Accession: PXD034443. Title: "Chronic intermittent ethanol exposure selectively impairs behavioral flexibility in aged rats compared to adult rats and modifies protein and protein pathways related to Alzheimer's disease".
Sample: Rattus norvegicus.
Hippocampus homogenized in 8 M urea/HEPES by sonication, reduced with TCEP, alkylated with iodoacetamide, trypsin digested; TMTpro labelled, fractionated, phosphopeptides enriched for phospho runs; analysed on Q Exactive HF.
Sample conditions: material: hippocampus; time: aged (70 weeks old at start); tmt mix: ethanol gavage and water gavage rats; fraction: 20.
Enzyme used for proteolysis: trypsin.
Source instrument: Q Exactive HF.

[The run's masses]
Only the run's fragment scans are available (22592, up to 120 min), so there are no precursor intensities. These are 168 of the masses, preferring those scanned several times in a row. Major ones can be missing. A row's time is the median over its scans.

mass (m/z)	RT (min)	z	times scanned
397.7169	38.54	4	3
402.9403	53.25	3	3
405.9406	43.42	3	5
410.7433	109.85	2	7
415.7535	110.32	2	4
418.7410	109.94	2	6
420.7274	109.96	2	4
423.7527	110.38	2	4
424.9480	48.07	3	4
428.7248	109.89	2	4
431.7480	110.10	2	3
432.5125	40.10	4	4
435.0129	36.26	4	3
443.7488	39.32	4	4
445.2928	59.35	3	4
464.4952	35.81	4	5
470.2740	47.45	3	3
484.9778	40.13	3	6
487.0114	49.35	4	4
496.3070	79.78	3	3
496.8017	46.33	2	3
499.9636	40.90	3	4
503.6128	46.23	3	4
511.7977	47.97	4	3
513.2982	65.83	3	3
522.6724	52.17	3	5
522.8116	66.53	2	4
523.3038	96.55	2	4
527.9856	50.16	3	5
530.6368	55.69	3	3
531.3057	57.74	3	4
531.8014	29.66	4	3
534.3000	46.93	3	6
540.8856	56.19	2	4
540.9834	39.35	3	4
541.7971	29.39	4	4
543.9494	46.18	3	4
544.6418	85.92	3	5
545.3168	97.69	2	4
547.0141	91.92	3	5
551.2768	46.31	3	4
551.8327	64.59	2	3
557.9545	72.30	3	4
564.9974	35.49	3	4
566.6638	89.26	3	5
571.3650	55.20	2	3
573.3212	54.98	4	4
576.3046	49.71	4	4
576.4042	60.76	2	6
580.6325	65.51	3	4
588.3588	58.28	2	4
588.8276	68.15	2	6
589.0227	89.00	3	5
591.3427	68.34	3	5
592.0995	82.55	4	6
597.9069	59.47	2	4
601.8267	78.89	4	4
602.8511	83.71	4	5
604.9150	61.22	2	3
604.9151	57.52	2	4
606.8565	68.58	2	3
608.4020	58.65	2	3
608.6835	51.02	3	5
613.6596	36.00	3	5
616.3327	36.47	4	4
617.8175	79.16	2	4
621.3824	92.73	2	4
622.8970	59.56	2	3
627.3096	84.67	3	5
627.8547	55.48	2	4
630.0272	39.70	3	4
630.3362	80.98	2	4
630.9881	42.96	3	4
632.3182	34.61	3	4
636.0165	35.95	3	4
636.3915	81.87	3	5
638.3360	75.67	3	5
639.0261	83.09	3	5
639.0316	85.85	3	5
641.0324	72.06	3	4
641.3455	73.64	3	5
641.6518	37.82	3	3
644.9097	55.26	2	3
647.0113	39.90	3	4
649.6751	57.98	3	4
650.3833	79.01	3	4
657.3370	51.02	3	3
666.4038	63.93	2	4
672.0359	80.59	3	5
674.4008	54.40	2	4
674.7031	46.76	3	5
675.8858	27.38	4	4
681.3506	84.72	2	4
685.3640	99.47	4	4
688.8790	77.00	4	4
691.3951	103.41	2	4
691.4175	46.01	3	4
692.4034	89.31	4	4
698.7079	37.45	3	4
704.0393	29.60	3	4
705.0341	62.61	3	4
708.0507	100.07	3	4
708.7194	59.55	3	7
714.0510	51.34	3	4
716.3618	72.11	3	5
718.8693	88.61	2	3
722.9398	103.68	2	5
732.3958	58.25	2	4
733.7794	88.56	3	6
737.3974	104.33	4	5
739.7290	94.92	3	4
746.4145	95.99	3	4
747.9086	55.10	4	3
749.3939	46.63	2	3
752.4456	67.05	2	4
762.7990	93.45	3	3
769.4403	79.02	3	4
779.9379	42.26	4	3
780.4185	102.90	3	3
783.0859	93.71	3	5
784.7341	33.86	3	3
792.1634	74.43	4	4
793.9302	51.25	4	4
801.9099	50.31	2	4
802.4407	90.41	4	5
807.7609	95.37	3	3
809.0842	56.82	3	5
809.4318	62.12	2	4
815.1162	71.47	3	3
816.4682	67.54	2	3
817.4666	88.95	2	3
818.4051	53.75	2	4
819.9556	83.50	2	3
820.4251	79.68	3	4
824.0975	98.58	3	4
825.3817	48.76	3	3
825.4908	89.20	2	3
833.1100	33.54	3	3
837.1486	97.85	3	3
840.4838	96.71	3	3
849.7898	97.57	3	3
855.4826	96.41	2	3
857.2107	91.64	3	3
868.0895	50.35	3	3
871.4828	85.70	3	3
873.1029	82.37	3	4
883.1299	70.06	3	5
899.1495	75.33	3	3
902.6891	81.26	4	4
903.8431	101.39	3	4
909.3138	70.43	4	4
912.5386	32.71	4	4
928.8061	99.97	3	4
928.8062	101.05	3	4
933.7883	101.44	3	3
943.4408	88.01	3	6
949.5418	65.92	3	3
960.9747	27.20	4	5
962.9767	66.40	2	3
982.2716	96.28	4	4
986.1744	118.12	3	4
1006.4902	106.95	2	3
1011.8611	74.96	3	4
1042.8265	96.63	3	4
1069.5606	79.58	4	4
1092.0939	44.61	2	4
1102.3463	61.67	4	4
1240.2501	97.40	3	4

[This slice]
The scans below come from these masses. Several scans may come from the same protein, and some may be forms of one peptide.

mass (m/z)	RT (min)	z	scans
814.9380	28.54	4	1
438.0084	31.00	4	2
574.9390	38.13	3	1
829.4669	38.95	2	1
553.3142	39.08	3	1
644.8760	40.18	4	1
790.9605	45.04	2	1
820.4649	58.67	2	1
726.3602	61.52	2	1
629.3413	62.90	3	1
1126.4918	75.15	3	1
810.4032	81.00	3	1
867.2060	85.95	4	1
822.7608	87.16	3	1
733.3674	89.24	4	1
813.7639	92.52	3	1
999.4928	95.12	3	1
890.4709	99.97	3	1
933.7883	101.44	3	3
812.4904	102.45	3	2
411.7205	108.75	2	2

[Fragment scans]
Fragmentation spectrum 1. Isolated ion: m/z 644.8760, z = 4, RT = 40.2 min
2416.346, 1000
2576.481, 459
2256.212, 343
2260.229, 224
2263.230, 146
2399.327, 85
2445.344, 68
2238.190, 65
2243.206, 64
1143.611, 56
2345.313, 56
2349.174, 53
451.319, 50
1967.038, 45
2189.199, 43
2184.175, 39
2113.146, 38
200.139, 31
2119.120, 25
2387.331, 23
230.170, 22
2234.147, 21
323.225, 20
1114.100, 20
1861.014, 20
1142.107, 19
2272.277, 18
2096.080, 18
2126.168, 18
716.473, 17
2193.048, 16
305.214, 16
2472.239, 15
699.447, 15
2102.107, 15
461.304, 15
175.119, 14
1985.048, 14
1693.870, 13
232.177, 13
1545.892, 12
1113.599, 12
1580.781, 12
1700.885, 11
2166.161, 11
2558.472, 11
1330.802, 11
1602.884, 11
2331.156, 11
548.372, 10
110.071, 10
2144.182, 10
Fragment annotation:
- 451.319: y1
- 1330.802: y6
- 1545.892: y8
- 1861.014: y11
- 461.304: b2
- 716.473: b4
- 1580.781: b12
- 1693.870: b13
- 2126.168: b14
- 699.447: b4-NH3
- 2576.481: parent
- 305.214: intact tag
Candidates:
  (+304.21)-GVVRPSMSQC(+57.02)SSLK(+304.21)K(+304.21)	good, 90%
Protein: IQ motif and SEC7 domain-containing protein 1 (Iqsec1, A0A0G2JUG7)

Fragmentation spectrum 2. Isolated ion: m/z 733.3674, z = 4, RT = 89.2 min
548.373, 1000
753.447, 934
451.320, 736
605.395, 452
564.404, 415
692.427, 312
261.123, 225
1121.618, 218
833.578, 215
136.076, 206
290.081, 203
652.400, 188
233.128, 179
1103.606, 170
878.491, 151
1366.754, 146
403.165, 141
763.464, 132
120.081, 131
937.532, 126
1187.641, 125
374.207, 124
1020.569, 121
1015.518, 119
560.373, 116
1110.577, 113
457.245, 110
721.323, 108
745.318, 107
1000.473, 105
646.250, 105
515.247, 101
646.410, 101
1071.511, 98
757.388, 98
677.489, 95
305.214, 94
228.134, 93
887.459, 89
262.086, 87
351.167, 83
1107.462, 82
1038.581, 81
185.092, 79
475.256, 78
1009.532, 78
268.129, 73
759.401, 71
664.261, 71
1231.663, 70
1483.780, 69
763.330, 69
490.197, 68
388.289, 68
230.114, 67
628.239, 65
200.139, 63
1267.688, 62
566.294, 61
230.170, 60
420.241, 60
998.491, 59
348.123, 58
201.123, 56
Fragment annotation:
- 451.320: y1
- 548.373: y2
- 605.395: y3
- 692.427: y4
- 763.464: y5
- 878.491: y6
- 1009.532: y7
- 1110.577: y8
- 1483.780: y11
- 290.081: b2
- 403.165: b3
- 490.197: b4
- 664.261: b6
- 763.330: b7
- 1107.462: b10
- 646.250: b6-H2O
- 745.318: b7-H2O
- 262.086: a2
- 200.139: int(VQ-CO)
- 201.123: int(LS)
- 228.134: int(VQ)
- 230.114: int(QT)
- 233.128: int(PY-CO)
- 261.123: int(PY)
- 348.123: int(TMD)
- 374.207: int(LPY)
- 475.256: int(PYLT)
- 721.323: int(PYLTMD)
- 136.076: immonium Y
- 305.214: intact tag
Candidates:
  C(+57.02)ELSSSVQTDINLPYLTMDASGPK(+304.21)	firm, 99%
Protein: Stress-70 protein, mitochondrial (Hspa9, P48721)

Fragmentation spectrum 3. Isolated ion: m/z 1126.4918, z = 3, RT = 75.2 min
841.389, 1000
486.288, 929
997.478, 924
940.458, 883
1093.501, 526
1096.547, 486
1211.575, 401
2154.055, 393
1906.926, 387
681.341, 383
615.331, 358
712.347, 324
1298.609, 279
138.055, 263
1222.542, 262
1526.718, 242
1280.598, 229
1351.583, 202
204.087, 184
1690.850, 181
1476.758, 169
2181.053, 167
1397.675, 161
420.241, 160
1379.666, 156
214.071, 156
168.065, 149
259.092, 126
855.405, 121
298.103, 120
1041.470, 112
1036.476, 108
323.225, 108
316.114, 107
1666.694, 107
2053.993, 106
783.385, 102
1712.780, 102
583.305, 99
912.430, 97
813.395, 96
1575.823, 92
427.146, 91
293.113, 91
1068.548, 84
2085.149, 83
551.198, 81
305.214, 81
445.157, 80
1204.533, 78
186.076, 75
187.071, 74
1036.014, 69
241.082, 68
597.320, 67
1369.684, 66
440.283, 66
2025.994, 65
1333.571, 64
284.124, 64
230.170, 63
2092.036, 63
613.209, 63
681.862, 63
Fragment annotation: -
Candidates: not identified

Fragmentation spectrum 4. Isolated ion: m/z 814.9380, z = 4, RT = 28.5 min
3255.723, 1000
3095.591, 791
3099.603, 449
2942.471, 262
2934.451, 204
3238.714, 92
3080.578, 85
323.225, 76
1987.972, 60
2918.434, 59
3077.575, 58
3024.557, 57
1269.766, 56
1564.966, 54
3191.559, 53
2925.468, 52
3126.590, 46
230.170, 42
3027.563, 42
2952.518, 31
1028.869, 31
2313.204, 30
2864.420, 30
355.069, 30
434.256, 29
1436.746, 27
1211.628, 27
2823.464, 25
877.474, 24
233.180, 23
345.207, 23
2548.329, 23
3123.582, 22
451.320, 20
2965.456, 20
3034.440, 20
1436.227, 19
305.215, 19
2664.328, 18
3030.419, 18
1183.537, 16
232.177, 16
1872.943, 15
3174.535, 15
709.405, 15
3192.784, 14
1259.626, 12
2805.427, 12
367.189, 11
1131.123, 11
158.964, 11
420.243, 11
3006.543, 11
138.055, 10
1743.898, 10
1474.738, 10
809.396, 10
Fragment annotation:
- 451.320: y1
- 709.405: y3
- 1269.766: y5
- 2823.464: y18
- 434.256: b1
- 809.396: b6
- 1183.537: b10
- 1743.898: b12
- 1872.943: b13
- 1987.972: b14
- 2548.329: b16
- 305.215: intact tag
Candidates:
  (+304.21)-EGSGSSSTGEQK(+304.21)EDQK(+304.21)EEK(+304.21)	good, 90%
Protein: Stress-70 protein, mitochondrial (Hspa9, P48721)

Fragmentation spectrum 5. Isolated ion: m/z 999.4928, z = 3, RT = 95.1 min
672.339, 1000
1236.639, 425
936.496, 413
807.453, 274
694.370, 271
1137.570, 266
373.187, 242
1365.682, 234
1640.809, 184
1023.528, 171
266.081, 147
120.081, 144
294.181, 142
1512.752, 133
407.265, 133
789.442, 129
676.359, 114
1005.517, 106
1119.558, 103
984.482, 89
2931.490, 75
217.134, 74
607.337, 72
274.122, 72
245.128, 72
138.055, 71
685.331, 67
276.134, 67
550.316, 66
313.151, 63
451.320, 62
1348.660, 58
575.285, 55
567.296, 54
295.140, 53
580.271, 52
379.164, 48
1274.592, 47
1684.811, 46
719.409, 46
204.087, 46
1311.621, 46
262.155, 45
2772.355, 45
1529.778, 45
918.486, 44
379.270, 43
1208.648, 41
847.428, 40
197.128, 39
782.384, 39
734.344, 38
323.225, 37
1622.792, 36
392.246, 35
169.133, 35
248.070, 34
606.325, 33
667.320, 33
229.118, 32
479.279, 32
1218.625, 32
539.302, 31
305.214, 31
Fragment annotation:
- 266.081: y2
- 379.164: y3
- 575.285: y5
- 672.339: y6
- 984.482: y9
- 392.246: b1
- 479.279: b2
- 550.316: b3
- 607.337: b4
- 694.370: b5
- 807.453: b6
- 936.496: b7
- 1023.528: b8
- 1137.570: b9
- 1236.639: b10
- 1365.682: b11
- 1512.752: b12
- 1640.809: b13
- 248.070: y2-H2O
- 782.384: y7-H2O
- 676.359: b5-H2O
- 789.442: b6-H2O
- 918.486: b7-H2O
- 1005.517: b8-H2O
- 1119.558: b9-H2O
- 1218.625: b10-H2O
- 1348.660: b11-NH3
- 1622.792: b13-H2O
- 1208.648: a10
- 169.133: int(PV-CO)
- 197.128: int(PV)
- 217.134: int(PF-CO)
- 229.118: int(VE)
- 245.128: int(PF)
- 274.122: int(LC(+57.02))
- 276.134: int(FQ)
- 294.181: int(PPV)
- 295.140: int(QPS-H2O)
- 313.151: int(QPS)
- 373.187: int(FQP)
- 407.265: int(PPVL)
- 567.296: int(PPVLC(+57.02))
- 606.325: int(PSQPPV)
- 685.331: int(PFQPSQ)
- 120.081: immonium F
- 305.214: intact tag
Candidates:
  (+304.21)-SSAGSLESNVEFQPFQPSQPPVLC(+57.02)S	firm, 99%
Protein: IQ motif and SEC7 domain-containing protein 1 (Iqsec1, A0A0G2JUG7)

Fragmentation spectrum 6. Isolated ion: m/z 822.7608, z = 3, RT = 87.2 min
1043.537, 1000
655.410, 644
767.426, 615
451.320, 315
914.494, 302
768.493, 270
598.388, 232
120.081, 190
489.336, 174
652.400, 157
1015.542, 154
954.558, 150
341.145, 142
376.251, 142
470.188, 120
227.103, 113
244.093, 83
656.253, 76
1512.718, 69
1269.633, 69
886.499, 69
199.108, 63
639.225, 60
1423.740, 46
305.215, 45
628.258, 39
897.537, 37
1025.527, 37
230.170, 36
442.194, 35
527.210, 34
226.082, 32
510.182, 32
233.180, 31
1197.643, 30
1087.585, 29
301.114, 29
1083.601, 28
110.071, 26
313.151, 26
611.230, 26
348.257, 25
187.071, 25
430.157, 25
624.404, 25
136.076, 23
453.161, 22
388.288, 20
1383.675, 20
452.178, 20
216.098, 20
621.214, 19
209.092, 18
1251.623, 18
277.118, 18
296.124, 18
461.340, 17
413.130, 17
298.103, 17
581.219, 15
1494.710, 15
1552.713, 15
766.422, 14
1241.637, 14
Fragment annotation:
- 451.320: y1
- 598.388: y2
- 655.410: y3
- 768.493: y4
- 897.537: y5
- 954.558: y6
- 1083.601: y7
- 1197.643: y8
- 1423.740: y10
- 376.251: b1
- 489.336: b2
- 652.400: b3
- 767.426: b4
- 914.494: b5
- 1043.537: b6
- 1269.633: b8
- 1383.675: b9
- 1512.718: b10
- 1025.527: b6-H2O
- 1251.623: b8-H2O
- 1494.710: b10-H2O
- 1552.713: b11-NH3
- 348.257: a1
- 461.340: a2
- 624.404: a3
- 886.499: a5
- 1015.542: a6
- 1241.637: a8
- 187.071: int(EG)
- 199.108: int(EP-CO)
- 209.092: int(EP-H2O)
- 216.098: int(EN-CO)
- 226.082: int(EN-H2O)
- 227.103: int(EP)
- 244.093: int(EN)
- 277.118: int(FE)
- 301.114: int(NEG)
- 341.145: int(PEN)
- 430.157: int(ENEG)
- 470.188: int(EPEN)
- 527.210: int(PENEG)
- 656.253: int(PENEGE)
- 120.081: immonium F
- 136.076: immonium Y
- 305.215: intact tag
Candidates:
  (+304.21)-ALYDFEPENEGELGFK(+304.21)	firm, 99%
Protein: Endophilin-A1 (Sh3gl2, O35179)

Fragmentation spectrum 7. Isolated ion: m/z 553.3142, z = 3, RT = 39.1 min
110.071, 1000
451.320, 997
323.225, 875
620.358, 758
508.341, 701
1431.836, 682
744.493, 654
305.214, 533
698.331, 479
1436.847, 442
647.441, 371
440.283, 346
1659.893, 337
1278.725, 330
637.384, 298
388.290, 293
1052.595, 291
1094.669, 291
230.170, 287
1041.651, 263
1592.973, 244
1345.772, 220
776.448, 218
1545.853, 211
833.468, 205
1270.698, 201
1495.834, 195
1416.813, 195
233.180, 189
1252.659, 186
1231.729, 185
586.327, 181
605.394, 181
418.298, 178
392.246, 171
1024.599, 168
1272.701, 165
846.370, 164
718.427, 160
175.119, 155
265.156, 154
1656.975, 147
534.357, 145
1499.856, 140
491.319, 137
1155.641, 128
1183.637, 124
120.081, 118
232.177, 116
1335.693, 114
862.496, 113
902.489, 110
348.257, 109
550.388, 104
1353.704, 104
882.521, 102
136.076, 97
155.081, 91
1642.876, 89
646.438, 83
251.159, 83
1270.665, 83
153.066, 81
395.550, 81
Fragment annotation:
- 451.320: y1
- 508.341: y2
- 637.384: y3
- 392.246: b1
- 491.319: b2
- 620.358: b3
- 776.448: b5
- 833.468: b6
- 902.489: b7-H2O
- 305.214: intact tag
Candidates:
  (+304.21)-SVEVGGSTEGK(+304.21)	firm, 99%
Protein: Solute carrier family 23 member 2 (Slc23a2, Q9WTW8)

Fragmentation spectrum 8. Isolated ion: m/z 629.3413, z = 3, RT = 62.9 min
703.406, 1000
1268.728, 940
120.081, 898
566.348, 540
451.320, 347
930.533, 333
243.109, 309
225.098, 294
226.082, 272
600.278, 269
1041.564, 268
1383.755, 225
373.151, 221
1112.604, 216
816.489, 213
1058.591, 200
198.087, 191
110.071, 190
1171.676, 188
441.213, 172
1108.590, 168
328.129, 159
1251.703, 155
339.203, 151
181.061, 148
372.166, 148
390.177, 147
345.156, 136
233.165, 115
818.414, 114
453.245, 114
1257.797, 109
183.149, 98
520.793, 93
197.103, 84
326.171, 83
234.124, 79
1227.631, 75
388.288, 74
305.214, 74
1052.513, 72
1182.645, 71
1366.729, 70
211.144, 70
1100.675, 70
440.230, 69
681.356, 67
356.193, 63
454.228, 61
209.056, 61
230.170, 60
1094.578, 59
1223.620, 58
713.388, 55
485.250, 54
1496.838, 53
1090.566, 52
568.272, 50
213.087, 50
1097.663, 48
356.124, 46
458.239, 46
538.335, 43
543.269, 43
Fragment annotation:
- 451.320: y1
- 566.348: y2
- 703.406: y3
- 816.489: y4
- 930.533: y5
- 1058.591: y6
- 1171.676: y7
- 1268.728: y8
- 1383.755: y9
- 1496.838: y10
- 243.109: b2
- 390.177: b3
- 1041.564: y6-NH3
- 520.793: y6-H2O 2+
- 1251.703: y8-NH3
- 1366.729: y9-NH3
- 225.098: b2-H2O
- 226.082: b2-NH3
- 372.166: b3-H2O
- 373.151: b3-NH3
- 485.250: b4-H2O
- 600.278: b5-H2O
- 1052.513: b9-H2O
- 183.149: int(PL-CO)
- 211.144: int(PL)
- 213.087: int(DP)
- 326.171: int(IDP)
- 339.203: int(PLQ)
- 356.193: int(LQN)
- 453.245: int(PLQN)
- 454.228: int(DPLQ)
- 110.071: immonium H
- 120.081: immonium F
- 305.214: intact tag
Candidates:
  QNFIDPLQNLHDK(+304.21)	firm, 99%
Protein: Endophilin-A1 (Sh3gl2, O35179)

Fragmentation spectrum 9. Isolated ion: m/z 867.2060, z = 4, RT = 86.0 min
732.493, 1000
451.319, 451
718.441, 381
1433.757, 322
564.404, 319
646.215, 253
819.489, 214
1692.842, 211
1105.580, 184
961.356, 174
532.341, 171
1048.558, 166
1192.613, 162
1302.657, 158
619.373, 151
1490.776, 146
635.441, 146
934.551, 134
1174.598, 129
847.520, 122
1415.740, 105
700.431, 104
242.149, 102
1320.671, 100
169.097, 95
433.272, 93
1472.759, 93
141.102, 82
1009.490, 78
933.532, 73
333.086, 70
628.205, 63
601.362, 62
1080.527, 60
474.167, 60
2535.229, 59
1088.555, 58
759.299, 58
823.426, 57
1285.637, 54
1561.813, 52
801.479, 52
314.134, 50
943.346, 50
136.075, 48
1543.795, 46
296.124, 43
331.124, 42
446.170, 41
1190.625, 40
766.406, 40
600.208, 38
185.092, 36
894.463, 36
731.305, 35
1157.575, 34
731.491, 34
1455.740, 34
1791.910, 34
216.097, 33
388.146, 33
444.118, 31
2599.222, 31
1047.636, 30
Fragment annotation:
- 451.319: y1
- 564.404: y2
- 635.441: y3
- 732.493: y4
- 847.520: y5
- 934.551: y6
- 1047.636: y7
- 1692.842: y13
- 1791.910: y14
- 433.272: b1
- 532.341: b2
- 619.373: b3
- 718.441: b4
- 819.489: b5
- 933.532: b6
- 1048.558: b7
- 1105.580: b8
- 1192.613: b9
- 1320.671: b10
- 1433.757: b11
- 1490.776: b12
- 1561.813: b13
- 601.362: b3-H2O
- 700.431: b4-H2O
- 801.479: b5-H2O
- 1088.555: b8-NH3
- 1174.598: b9-H2O
- 1302.657: b10-H2O
- 1415.740: b11-H2O
- 1472.759: b12-H2O
- 1543.795: b13-H2O
- 141.102: int(PA-CO)
- 169.097: int(PA)
- 185.092: int(PS)
- 216.097: int(TN)
- 242.149: int(QL)
- 296.124: int(PSE-H2O)
- 314.134: int(PSE)
- 331.124: int(TND)
- 333.086: int(C(+57.02)GD)
- 388.146: int(TNDG)
- 446.170: int(C(+57.02)GDL)
- 474.167: int(PSEC(+57.02))
- 646.215: int(PSEC(+57.02)GD)
Candidates:
  (+304.21)-QVSVTNDGSQLGALVPSEC(+57.02)GDLSDPALK(+304.21)	firm, 99%
Protein: IQ motif and SEC7 domain-containing protein 1 (Iqsec1, A0A0G2JUG7)

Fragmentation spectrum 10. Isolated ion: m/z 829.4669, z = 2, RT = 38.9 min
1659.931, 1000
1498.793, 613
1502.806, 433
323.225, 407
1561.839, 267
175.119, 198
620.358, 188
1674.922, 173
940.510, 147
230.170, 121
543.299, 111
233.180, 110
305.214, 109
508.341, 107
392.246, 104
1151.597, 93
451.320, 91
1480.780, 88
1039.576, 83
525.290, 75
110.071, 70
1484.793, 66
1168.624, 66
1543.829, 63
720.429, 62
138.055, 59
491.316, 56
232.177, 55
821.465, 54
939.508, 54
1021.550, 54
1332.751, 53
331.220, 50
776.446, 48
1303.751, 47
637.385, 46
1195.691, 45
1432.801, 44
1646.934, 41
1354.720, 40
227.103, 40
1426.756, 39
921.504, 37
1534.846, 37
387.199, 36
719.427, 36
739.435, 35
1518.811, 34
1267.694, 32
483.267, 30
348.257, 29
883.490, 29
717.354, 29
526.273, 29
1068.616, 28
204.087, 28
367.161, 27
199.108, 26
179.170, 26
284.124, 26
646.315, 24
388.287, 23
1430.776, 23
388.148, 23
Same neutral mass as scan 7, in a different charge state and at about the same time. The peaks in common include scan 7's b1, b2, b3, b5, y1, y2 and y3.
Fragment annotation:
- 451.320: y1
- 508.341: y2
- 637.385: y3
- 939.508: y7
- 392.246: b1
- 491.316: b2
- 620.358: b3
- 719.427: b4
- 776.446: b5
- 1021.550: b8
- 921.504: y7-H2O
- 305.214: intact tag
Candidates:
  (+304.21)-SVEVGGSTEGK(+304.21)	good, 90%
Protein: Solute carrier family 23 member 2 (Slc23a2, Q9WTW8)

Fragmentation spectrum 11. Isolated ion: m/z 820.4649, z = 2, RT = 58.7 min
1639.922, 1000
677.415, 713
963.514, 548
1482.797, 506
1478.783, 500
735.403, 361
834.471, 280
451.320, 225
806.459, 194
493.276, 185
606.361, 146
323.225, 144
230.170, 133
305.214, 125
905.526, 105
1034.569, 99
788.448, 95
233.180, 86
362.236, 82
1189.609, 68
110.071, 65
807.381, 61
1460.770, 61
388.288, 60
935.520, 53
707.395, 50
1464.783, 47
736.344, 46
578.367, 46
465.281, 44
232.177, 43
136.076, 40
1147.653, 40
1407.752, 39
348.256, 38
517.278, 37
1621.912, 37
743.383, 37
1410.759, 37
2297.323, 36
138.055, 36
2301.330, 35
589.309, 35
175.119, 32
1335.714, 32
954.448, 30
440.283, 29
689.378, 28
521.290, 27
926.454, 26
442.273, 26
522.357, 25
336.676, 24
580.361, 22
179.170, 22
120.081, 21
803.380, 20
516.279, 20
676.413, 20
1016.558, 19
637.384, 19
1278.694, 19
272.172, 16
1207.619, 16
Fragment annotation:
- 451.320: y1
- 580.361: y2
- 677.415: y3
- 806.459: y4
- 905.526: y5
- 1034.569: y6
- 1147.653: y7
- 1278.694: y8
- 362.236: b1
- 493.276: b2
- 606.361: b3
- 735.403: b4
- 834.471: b5
- 963.514: b6
- 1189.609: b8
- 788.448: y4-H2O
- 1016.558: y6-H2O
- 465.281: a2
- 578.367: a3
- 935.520: a6
- 1639.922: parent
- 305.214: intact tag
Candidates:
  (+304.21)-GMIEVEPEK(+304.21)	firm, 99%
Protein: Serine/threonine-protein kinase BRSK1 (Brsk1, B2DD29)

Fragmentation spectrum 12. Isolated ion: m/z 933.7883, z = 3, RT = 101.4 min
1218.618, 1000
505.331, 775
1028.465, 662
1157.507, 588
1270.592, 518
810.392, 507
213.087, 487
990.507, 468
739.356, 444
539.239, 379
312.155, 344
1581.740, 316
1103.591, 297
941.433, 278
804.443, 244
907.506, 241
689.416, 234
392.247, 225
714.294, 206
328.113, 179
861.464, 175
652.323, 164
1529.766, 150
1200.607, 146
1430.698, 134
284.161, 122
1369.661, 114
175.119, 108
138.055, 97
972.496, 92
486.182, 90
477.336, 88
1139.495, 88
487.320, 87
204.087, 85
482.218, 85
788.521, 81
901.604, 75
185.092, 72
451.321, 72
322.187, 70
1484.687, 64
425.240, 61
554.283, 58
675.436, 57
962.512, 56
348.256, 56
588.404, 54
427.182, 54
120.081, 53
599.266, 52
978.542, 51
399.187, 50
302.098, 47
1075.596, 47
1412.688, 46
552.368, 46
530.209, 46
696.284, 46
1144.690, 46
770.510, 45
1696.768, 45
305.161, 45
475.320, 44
Fragment annotation:
- 175.119: y1
- 322.187: y2
- 482.218: y3
- 539.239: y4
- 652.323: y5
- 739.356: y6
- 810.392: y7
- 941.433: y8
- 1028.465: y9
- 1157.507: y10
- 1270.592: y11
- 1369.661: y12
- 1484.687: y13
- 1581.740: y14
- 1696.768: y15
- 392.247: b1
- 505.331: b2
- 689.416: b4
- 804.443: b5
- 861.464: b6
- 990.507: b7
- 1103.591: b8
- 1218.618: b9
- 1430.698: b11
- 1529.766: b12
- 305.161: y2-NH3
- 1139.495: y10-H2O
- 487.320: b2-H2O
- 972.496: b7-H2O
- 1200.607: b9-H2O
- 1412.688: b11-H2O
- 477.336: a2
- 962.512: a7
- 1075.596: a8
- 185.092: int(PS)
- 213.087: int(DP)
- 302.098: int(N(+0.98)GE)
- 312.155: int(PDV)
- 328.113: int(DPD)
- 425.240: int(PDVL)
- 427.182: int(DPDV)
- 486.182: int(PSN(+0.98)GE)
- 554.283: int(PDVLE)
- 599.266: int(PSN(+0.98)GEL)
- 120.081: immonium F
Candidates:
  (+304.21)-SLPSN(+0.98)GELDPDVLESMASLGC(+57.02)FR	firm, 99%
Protein: Serine/threonine-protein kinase BRSK1 (Brsk1, B2DD29)

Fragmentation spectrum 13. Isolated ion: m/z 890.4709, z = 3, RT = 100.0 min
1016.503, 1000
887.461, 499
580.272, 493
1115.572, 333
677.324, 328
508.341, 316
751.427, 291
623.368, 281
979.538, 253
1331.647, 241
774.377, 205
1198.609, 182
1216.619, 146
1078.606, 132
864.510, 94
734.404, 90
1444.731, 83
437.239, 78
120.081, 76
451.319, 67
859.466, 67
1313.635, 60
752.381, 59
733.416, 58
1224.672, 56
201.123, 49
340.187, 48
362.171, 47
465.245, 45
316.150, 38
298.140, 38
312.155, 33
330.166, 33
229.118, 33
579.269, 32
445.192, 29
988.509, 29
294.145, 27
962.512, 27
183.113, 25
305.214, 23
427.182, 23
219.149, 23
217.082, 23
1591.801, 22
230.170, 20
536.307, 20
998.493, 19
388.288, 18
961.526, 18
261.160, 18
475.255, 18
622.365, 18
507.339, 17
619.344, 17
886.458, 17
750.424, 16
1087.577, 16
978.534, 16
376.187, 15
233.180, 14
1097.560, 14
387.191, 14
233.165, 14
Fragment annotation:
- 451.319: y1
- 508.341: y2
- 623.368: y3
- 751.427: y4
- 864.510: y5
- 979.538: y6
- 1078.606: y7
- 465.245: b1
- 580.272: b2
- 677.324: b3
- 774.377: b4
- 887.461: b5
- 1016.503: b6
- 1115.572: b7
- 1216.619: b8
- 1331.647: b9
- 1444.731: b10
- 1591.801: b11
- 733.416: y4-H2O
- 734.404: y4-NH3
- 961.526: y6-H2O
- 962.512: y6-NH3
- 998.493: b6-H2O
- 1097.560: b7-H2O
- 1198.609: b8-H2O
- 1313.635: b9-H2O
- 859.466: a5
- 988.509: a6
- 1087.577: a7
- 183.113: int(VT-H2O)
- 201.123: int(VT)
- 217.082: int(TD)
- 229.118: int(EV)
- 233.165: int(LF-CO)
- 261.160: int(LF)
- 298.140: int(VTD-H2O)
- 312.155: int(EVT-H2O)
- 316.150: int(VTD)
- 330.166: int(EVT)
- 340.187: int(PLE)
- 362.171: int(FVD)
- 376.187: int(DLF)
- 437.239: int(PPLE)
- 445.192: int(EVTD)
- 475.255: int(DLFV)
- 536.307: int(PPLEV)
- 120.081: immonium F
- 305.214: intact tag
Candidates:
  (+304.21)-C(+57.02)DPPLEVTDLFVDIQDGK(+304.21)	firm, 99%
Protein: Calmin (Clmn, A0A8I5ZQ75)

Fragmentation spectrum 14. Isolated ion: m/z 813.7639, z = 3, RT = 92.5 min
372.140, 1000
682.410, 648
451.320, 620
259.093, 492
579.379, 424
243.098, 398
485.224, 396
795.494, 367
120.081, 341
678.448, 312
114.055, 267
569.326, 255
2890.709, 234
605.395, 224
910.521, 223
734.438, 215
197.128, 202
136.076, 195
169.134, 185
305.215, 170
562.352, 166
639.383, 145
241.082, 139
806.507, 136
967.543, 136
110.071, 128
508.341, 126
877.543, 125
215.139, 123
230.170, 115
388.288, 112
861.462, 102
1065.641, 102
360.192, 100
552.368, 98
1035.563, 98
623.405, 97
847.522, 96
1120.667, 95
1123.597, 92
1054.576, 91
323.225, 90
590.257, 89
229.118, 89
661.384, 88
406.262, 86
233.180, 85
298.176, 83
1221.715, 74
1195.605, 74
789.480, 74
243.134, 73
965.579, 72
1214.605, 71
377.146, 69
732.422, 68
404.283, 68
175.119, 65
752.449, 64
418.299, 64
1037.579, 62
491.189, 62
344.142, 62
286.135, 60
Fragment annotation:
- 451.320: y1
- 579.379: y2
- 678.448: y3
- 806.507: y4
- 877.543: y5
- 1120.667: y8
- 1221.715: y9
- 114.055: b1
- 243.098: b2
- 372.140: b3
- 485.224: b4
- 562.352: y2-NH3
- 789.480: y4-NH3
- 344.142: a3
- 298.176: int(TPV)
- 360.192: int(PVY)
- 136.076: immonium Y
- 305.215: intact tag
Candidates:
  (+42.01)-AEELITPVYC(+57.02)TGVSAQVQK(+304.21)	firm, 99%
Protein: Calpain-1 catalytic subunit (Capn1, P97571)

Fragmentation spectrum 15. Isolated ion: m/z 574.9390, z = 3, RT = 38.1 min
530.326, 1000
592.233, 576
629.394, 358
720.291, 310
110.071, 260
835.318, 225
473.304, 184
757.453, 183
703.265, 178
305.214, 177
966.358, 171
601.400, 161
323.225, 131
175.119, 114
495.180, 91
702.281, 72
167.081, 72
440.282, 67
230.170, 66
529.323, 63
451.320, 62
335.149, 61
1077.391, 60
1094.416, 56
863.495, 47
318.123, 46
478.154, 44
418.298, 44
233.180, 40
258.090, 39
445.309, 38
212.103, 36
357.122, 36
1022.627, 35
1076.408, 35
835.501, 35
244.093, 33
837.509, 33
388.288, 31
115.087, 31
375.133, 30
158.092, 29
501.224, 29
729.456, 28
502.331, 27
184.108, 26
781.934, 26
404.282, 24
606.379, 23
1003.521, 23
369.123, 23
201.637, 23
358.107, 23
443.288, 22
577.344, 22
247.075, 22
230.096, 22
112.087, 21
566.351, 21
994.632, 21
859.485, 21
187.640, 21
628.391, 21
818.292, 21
Fragment annotation:
- 175.119: y1
- 335.149: y2
- 495.180: y3
- 592.233: y4
- 720.291: y5
- 835.318: y6
- 966.358: y7
- 1094.416: y8
- 473.304: b2
- 530.326: b3
- 629.394: b4
- 757.453: b5
- 1003.521: b7
- 158.092: y1-NH3
- 318.123: y2-NH3
- 478.154: y3-NH3
- 703.265: y5-NH3
- 818.292: y6-NH3
- 1076.408: y8-H2O
- 1077.391: y8-NH3
- 445.309: a2
- 502.331: a3
- 601.400: a4
- 729.456: a5
- 230.096: int(PC(+57.02)-CO)
- 244.093: int(DQ)
- 247.075: int(MD)
- 258.090: int(PC(+57.02))
- 375.133: int(QMD)
- 112.087: immonium R-NH3
- 305.214: intact tag
Candidates:
  (+304.21)-PAGVQMDQPC(+57.02)C(+57.02)R	firm, 99%
Protein: Endophilin-A1 (Sh3gl2, O35179)

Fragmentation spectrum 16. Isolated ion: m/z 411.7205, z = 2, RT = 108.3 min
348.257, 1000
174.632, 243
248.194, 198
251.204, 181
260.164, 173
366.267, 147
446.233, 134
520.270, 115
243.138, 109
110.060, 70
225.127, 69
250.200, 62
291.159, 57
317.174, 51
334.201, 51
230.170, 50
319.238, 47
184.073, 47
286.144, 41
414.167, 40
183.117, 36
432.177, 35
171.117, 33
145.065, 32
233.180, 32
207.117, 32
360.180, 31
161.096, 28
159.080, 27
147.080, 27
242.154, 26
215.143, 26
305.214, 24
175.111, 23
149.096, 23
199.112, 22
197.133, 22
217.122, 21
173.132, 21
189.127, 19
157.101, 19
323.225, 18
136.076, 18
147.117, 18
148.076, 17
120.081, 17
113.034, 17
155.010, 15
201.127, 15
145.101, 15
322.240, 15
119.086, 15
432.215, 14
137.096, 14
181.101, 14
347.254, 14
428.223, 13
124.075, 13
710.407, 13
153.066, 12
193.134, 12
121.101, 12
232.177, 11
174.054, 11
Fragment annotation: -
Candidates: no peptide assigned

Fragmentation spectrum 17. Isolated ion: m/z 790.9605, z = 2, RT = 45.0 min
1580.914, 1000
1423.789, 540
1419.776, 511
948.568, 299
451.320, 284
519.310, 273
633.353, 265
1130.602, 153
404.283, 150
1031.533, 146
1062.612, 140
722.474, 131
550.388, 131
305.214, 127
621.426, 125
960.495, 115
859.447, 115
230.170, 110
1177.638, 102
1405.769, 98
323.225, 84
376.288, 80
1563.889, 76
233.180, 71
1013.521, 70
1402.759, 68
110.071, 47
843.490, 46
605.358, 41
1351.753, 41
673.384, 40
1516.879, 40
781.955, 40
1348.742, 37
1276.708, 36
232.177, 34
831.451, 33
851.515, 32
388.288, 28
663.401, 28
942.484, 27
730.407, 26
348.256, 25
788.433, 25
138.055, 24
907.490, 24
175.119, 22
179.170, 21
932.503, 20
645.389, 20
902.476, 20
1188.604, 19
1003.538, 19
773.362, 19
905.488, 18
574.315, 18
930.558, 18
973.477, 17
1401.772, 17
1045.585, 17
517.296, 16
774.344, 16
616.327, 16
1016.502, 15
Fragment annotation:
- 451.320: y1
- 550.388: y2
- 621.426: y3
- 722.474: y4
- 851.515: y5
- 948.568: y6
- 1062.612: y7
- 1177.638: y8
- 404.283: b1
- 519.310: b2
- 633.353: b3
- 730.407: b4
- 859.447: b5
- 960.495: b6
- 1031.533: b7
- 1130.602: b8
- 930.558: y6-H2O
- 1045.585: y7-NH3
- 616.327: b3-NH3
- 942.484: b6-H2O
- 1013.521: b7-H2O
- 376.288: a1
- 605.358: a3
- 831.451: a5
- 932.503: a6
- 1003.538: a7
- 781.955: parent-H2O 2+
- 1580.914: parent
- 305.214: intact tag
Candidates:
  (+304.21)-VDNPETAVK(+304.21)	firm, 99%
Protein: Acyl-CoA dehydrogenase family, member 10 (Acad10, A0ABZ3NNP8)

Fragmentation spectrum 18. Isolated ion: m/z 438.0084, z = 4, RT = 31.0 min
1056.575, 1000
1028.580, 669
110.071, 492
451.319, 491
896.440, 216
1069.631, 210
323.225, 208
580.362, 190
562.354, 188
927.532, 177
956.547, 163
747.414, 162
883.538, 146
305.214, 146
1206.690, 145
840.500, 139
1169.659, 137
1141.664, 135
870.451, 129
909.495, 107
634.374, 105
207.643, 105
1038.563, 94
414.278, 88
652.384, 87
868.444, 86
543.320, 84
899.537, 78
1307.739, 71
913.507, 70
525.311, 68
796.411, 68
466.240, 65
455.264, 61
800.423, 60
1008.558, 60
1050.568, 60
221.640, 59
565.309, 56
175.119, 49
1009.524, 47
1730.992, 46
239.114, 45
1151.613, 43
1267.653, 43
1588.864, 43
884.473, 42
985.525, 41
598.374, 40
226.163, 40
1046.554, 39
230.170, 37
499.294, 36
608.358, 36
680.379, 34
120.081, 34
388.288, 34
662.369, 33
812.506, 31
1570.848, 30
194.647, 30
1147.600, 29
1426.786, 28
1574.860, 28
Fragment annotation:
- 451.319: y1
- 226.163: y1 2+
- 580.362: y2
- 455.264: y5 2+
- 1038.563: y6
- 1307.739: y8
- 221.640: b1 2+
- 598.374: b2
- 840.500: b4
- 927.532: b5
- 1056.575: b6
- 1169.659: b7
- 562.354: y2-H2O
- 414.278: a1
- 812.506: a4
- 899.537: a5
- 1028.580: a6
- 1141.664: a7
- 110.071: immonium H
- 305.214: intact tag
Candidates:
  (+304.21)-HRIESELEK(+304.21)	firm, 99%
Protein: IQ motif and SEC7 domain-containing protein 1 (Iqsec1, A0A0G2JUG7)

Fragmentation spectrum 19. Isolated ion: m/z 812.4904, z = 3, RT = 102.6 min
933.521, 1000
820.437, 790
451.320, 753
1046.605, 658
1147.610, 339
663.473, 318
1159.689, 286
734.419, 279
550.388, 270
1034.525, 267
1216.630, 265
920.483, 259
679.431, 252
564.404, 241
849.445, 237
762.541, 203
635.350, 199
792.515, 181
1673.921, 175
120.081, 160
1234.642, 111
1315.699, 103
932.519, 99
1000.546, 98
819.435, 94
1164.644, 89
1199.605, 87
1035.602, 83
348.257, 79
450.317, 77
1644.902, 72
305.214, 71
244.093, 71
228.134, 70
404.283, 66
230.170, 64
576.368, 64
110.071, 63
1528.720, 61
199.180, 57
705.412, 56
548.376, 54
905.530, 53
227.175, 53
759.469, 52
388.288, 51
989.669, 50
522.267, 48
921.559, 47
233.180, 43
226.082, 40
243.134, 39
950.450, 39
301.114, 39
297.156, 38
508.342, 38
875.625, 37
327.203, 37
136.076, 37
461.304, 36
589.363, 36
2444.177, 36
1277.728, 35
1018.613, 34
Fragment annotation:
- 451.320: y1
- 550.388: y2
- 663.473: y3
- 762.541: y4
- 875.625: y5
- 989.669: y6
- 522.267: b2
- 635.350: b3
- 734.419: b4
- 849.445: b5
- 920.483: b6
- 1034.525: b7
- 1147.610: b8
- 1234.642: b9
- 1673.921: b13
- 1216.630: b9-H2O
- 1315.699: b10-H2O
- 228.134: int(NL)
- 301.114: int(DAN)
- 327.203: int(VLN)
- 305.214: intact tag
Candidates:
  (+304.21)-GC(+57.02)IVDANLSVLNLVIVK(+304.21)	firm, 99%
Protein: Small ribosomal subunit protein eS6 (Rps6, P62755)
Probable co-eluting peptide: (+304.21)-VTAEDLILIENELDIK(+304.21) (3+, m/z 812.81): y2 564.404, b3 576.368, y3 679.431, b4 705.412, y4 792.515, b5 820.437, y5 921.559, b6 933.521, y6 1035.602, b7 1046.605, b8 1159.689, y7 1164.644, y8 1277.728, b12 1644.902

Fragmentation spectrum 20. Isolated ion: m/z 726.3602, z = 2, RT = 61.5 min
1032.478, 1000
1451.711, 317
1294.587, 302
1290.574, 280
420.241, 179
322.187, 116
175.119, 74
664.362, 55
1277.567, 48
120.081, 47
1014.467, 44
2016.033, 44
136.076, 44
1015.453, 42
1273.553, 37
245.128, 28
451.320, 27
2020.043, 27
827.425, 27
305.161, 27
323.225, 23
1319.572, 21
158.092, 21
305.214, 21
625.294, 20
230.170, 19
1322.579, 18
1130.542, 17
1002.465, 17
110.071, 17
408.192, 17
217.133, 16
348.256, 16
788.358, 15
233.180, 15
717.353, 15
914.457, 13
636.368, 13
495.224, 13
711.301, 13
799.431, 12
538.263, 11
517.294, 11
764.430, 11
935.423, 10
Fragment annotation:
- 175.119: y1
- 322.187: y2
- 538.263: y4
- 625.294: y5
- 788.358: y6
- 935.423: y7
- 1032.478: y8
- 420.241: b1
- 517.294: b2
- 664.362: b3
- 827.425: b4
- 914.457: b5
- 1130.542: b7
- 158.092: y1-NH3
- 305.161: y2-NH3
- 1014.467: y8-H2O
- 1015.453: y8-NH3
- 636.368: a3
- 799.431: a4
- 717.353: parent-H2O 2+
- 1451.711: parent
- 217.133: int(PF-CO)
- 245.128: int(PF)
- 408.192: int(PFY)
- 495.224: int(PFYS)
- 711.301: int(PFYSSE)
- 120.081: immonium F
- 136.076: immonium Y
- 305.214: intact tag
Candidates:
  (+304.21)-DPFYSSEFR	firm, 99%
Protein: Calmin (Clmn, A0A8I5ZQ75)

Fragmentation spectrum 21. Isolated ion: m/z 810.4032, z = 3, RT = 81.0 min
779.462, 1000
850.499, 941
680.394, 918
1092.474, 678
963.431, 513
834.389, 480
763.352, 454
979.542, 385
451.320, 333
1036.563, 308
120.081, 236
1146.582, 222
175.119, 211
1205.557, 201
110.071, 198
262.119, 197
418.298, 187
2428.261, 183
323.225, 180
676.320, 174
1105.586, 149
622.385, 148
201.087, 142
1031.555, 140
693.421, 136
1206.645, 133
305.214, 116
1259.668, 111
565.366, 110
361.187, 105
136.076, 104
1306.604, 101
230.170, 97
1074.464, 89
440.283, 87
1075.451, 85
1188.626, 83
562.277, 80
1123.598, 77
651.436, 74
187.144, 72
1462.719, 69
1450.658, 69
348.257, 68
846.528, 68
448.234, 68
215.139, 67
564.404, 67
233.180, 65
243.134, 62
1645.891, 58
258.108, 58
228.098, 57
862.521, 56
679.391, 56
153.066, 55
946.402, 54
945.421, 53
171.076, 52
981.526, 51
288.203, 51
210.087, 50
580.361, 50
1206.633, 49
Fragment annotation:
- 175.119: y1
- 288.203: y2
- 448.234: y3
- 562.277: y4
- 676.320: y5
- 763.352: y6
- 834.389: y7
- 963.431: y8
- 1092.474: y9
- 1205.557: y10
- 1306.604: y11
- 1450.658: y13
- 418.298: b1
- 565.366: b2
- 680.394: b3
- 779.462: b4
- 850.499: b5
- 979.542: b6
- 1036.563: b7
- 1123.598: b8
- 945.421: y8-H2O
- 946.402: y8-NH3
- 1074.464: y9-H2O
- 1075.451: y9-NH3
- 1105.586: b8-H2O
- 1206.633: b9-H2O
- 187.144: int(TL-CO)
- 201.087: int(AE)
- 215.139: int(TL)
- 243.134: int(LE)
- 258.108: int(AEG)
- 120.081: immonium F
- 305.214: intact tag
Candidates:
  (+304.21)-LFDVAEGSTLEEASNNC(+57.02)IR	firm, 99%
Protein: cGMP-specific 3',5'-cyclic phosphodiesterase (Pde5a, O54735)

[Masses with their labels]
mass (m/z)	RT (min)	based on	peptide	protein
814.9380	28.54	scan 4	(+304.21)-EGSGSSSTGEQK(+304.21)EDQK(+304.21)EEK(+304.21)	Hspa9
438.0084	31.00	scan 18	(+304.21)-HRIESELEK(+304.21)	Iqsec1
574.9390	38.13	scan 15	(+304.21)-PAGVQMDQPC(+57.02)C(+57.02)R	Sh3gl2
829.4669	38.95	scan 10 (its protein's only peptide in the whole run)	(+304.21)-SVEVGGSTEGK(+304.21)	Slc23a2 (rests on one peptide)
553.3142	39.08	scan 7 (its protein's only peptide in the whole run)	(+304.21)-SVEVGGSTEGK(+304.21)	Slc23a2 (rests on one peptide)
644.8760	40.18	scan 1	(+304.21)-GVVRPSMSQC(+57.02)SSLK(+304.21)K(+304.21)	Iqsec1
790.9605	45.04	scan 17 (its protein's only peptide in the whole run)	(+304.21)-VDNPETAVK(+304.21)	Acad10 (rests on one peptide)
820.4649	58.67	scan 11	(+304.21)-GMIEVEPEK(+304.21)	Brsk1
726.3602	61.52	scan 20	(+304.21)-DPFYSSEFR	Clmn
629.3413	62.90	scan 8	QNFIDPLQNLHDK(+304.21)	Sh3gl2
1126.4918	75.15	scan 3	unknown	-
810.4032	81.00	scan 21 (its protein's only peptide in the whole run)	(+304.21)-LFDVAEGSTLEEASNNC(+57.02)IR	Pde5a (rests on one peptide)
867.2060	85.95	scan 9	(+304.21)-QVSVTNDGSQLGALVPSEC(+57.02)GDLSDPALK(+304.21)	Iqsec1
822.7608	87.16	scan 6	(+304.21)-ALYDFEPENEGELGFK(+304.21)	Sh3gl2
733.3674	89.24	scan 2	C(+57.02)ELSSSVQTDINLPYLTMDASGPK(+304.21)	Hspa9
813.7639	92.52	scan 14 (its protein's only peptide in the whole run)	(+42.01)-AEELITPVYC(+57.02)TGVSAQVQK(+304.21)	Capn1 (rests on one peptide)
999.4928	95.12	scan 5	(+304.21)-SSAGSLESNVEFQPFQPSQPPVLC(+57.02)S	Iqsec1
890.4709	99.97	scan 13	(+304.21)-C(+57.02)DPPLEVTDLFVDIQDGK(+304.21)	Clmn
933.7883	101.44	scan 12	(+304.21)-SLPSN(+0.98)GELDPDVLESMASLGC(+57.02)FR	Brsk1
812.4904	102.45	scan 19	(+304.21)-GC(+57.02)IVDANLSVLNLVIVK(+304.21)	Rps6
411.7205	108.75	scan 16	unknown	-

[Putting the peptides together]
- Scans 1, 5, 9 and 18: 4 peptides of IQ motif and SEC7 domain-containing protein 1 (Iqsec1, A0A0G2JUG7). These scans cover residues 196-223, 869-877, 880-894 and 938-962 of its 962 residues.
- Scans 2 and 4: 2 peptides of Stress-70 protein, mitochondrial (Hspa9, P48721). These scans cover residues 317-340 and 660-678 of its 679 residues.
- Scans 6, 8 and 15: 3 peptides of Endophilin-A1 (Sh3gl2, O35179). These scans cover residues 137-149 and 285-312 of its 352 residues.
- Scans 11 and 12: 2 peptides of Serine/threonine-protein kinase BRSK1 (Brsk1, B2DD29). These scans cover residues 264-272 and 308-330 of its 778 residues.
- Scans 13 and 20: 2 peptides of Calmin (Clmn, A0A8I5ZQ75). These scans cover residues 49-66 and 441-449 of its 1079 residues.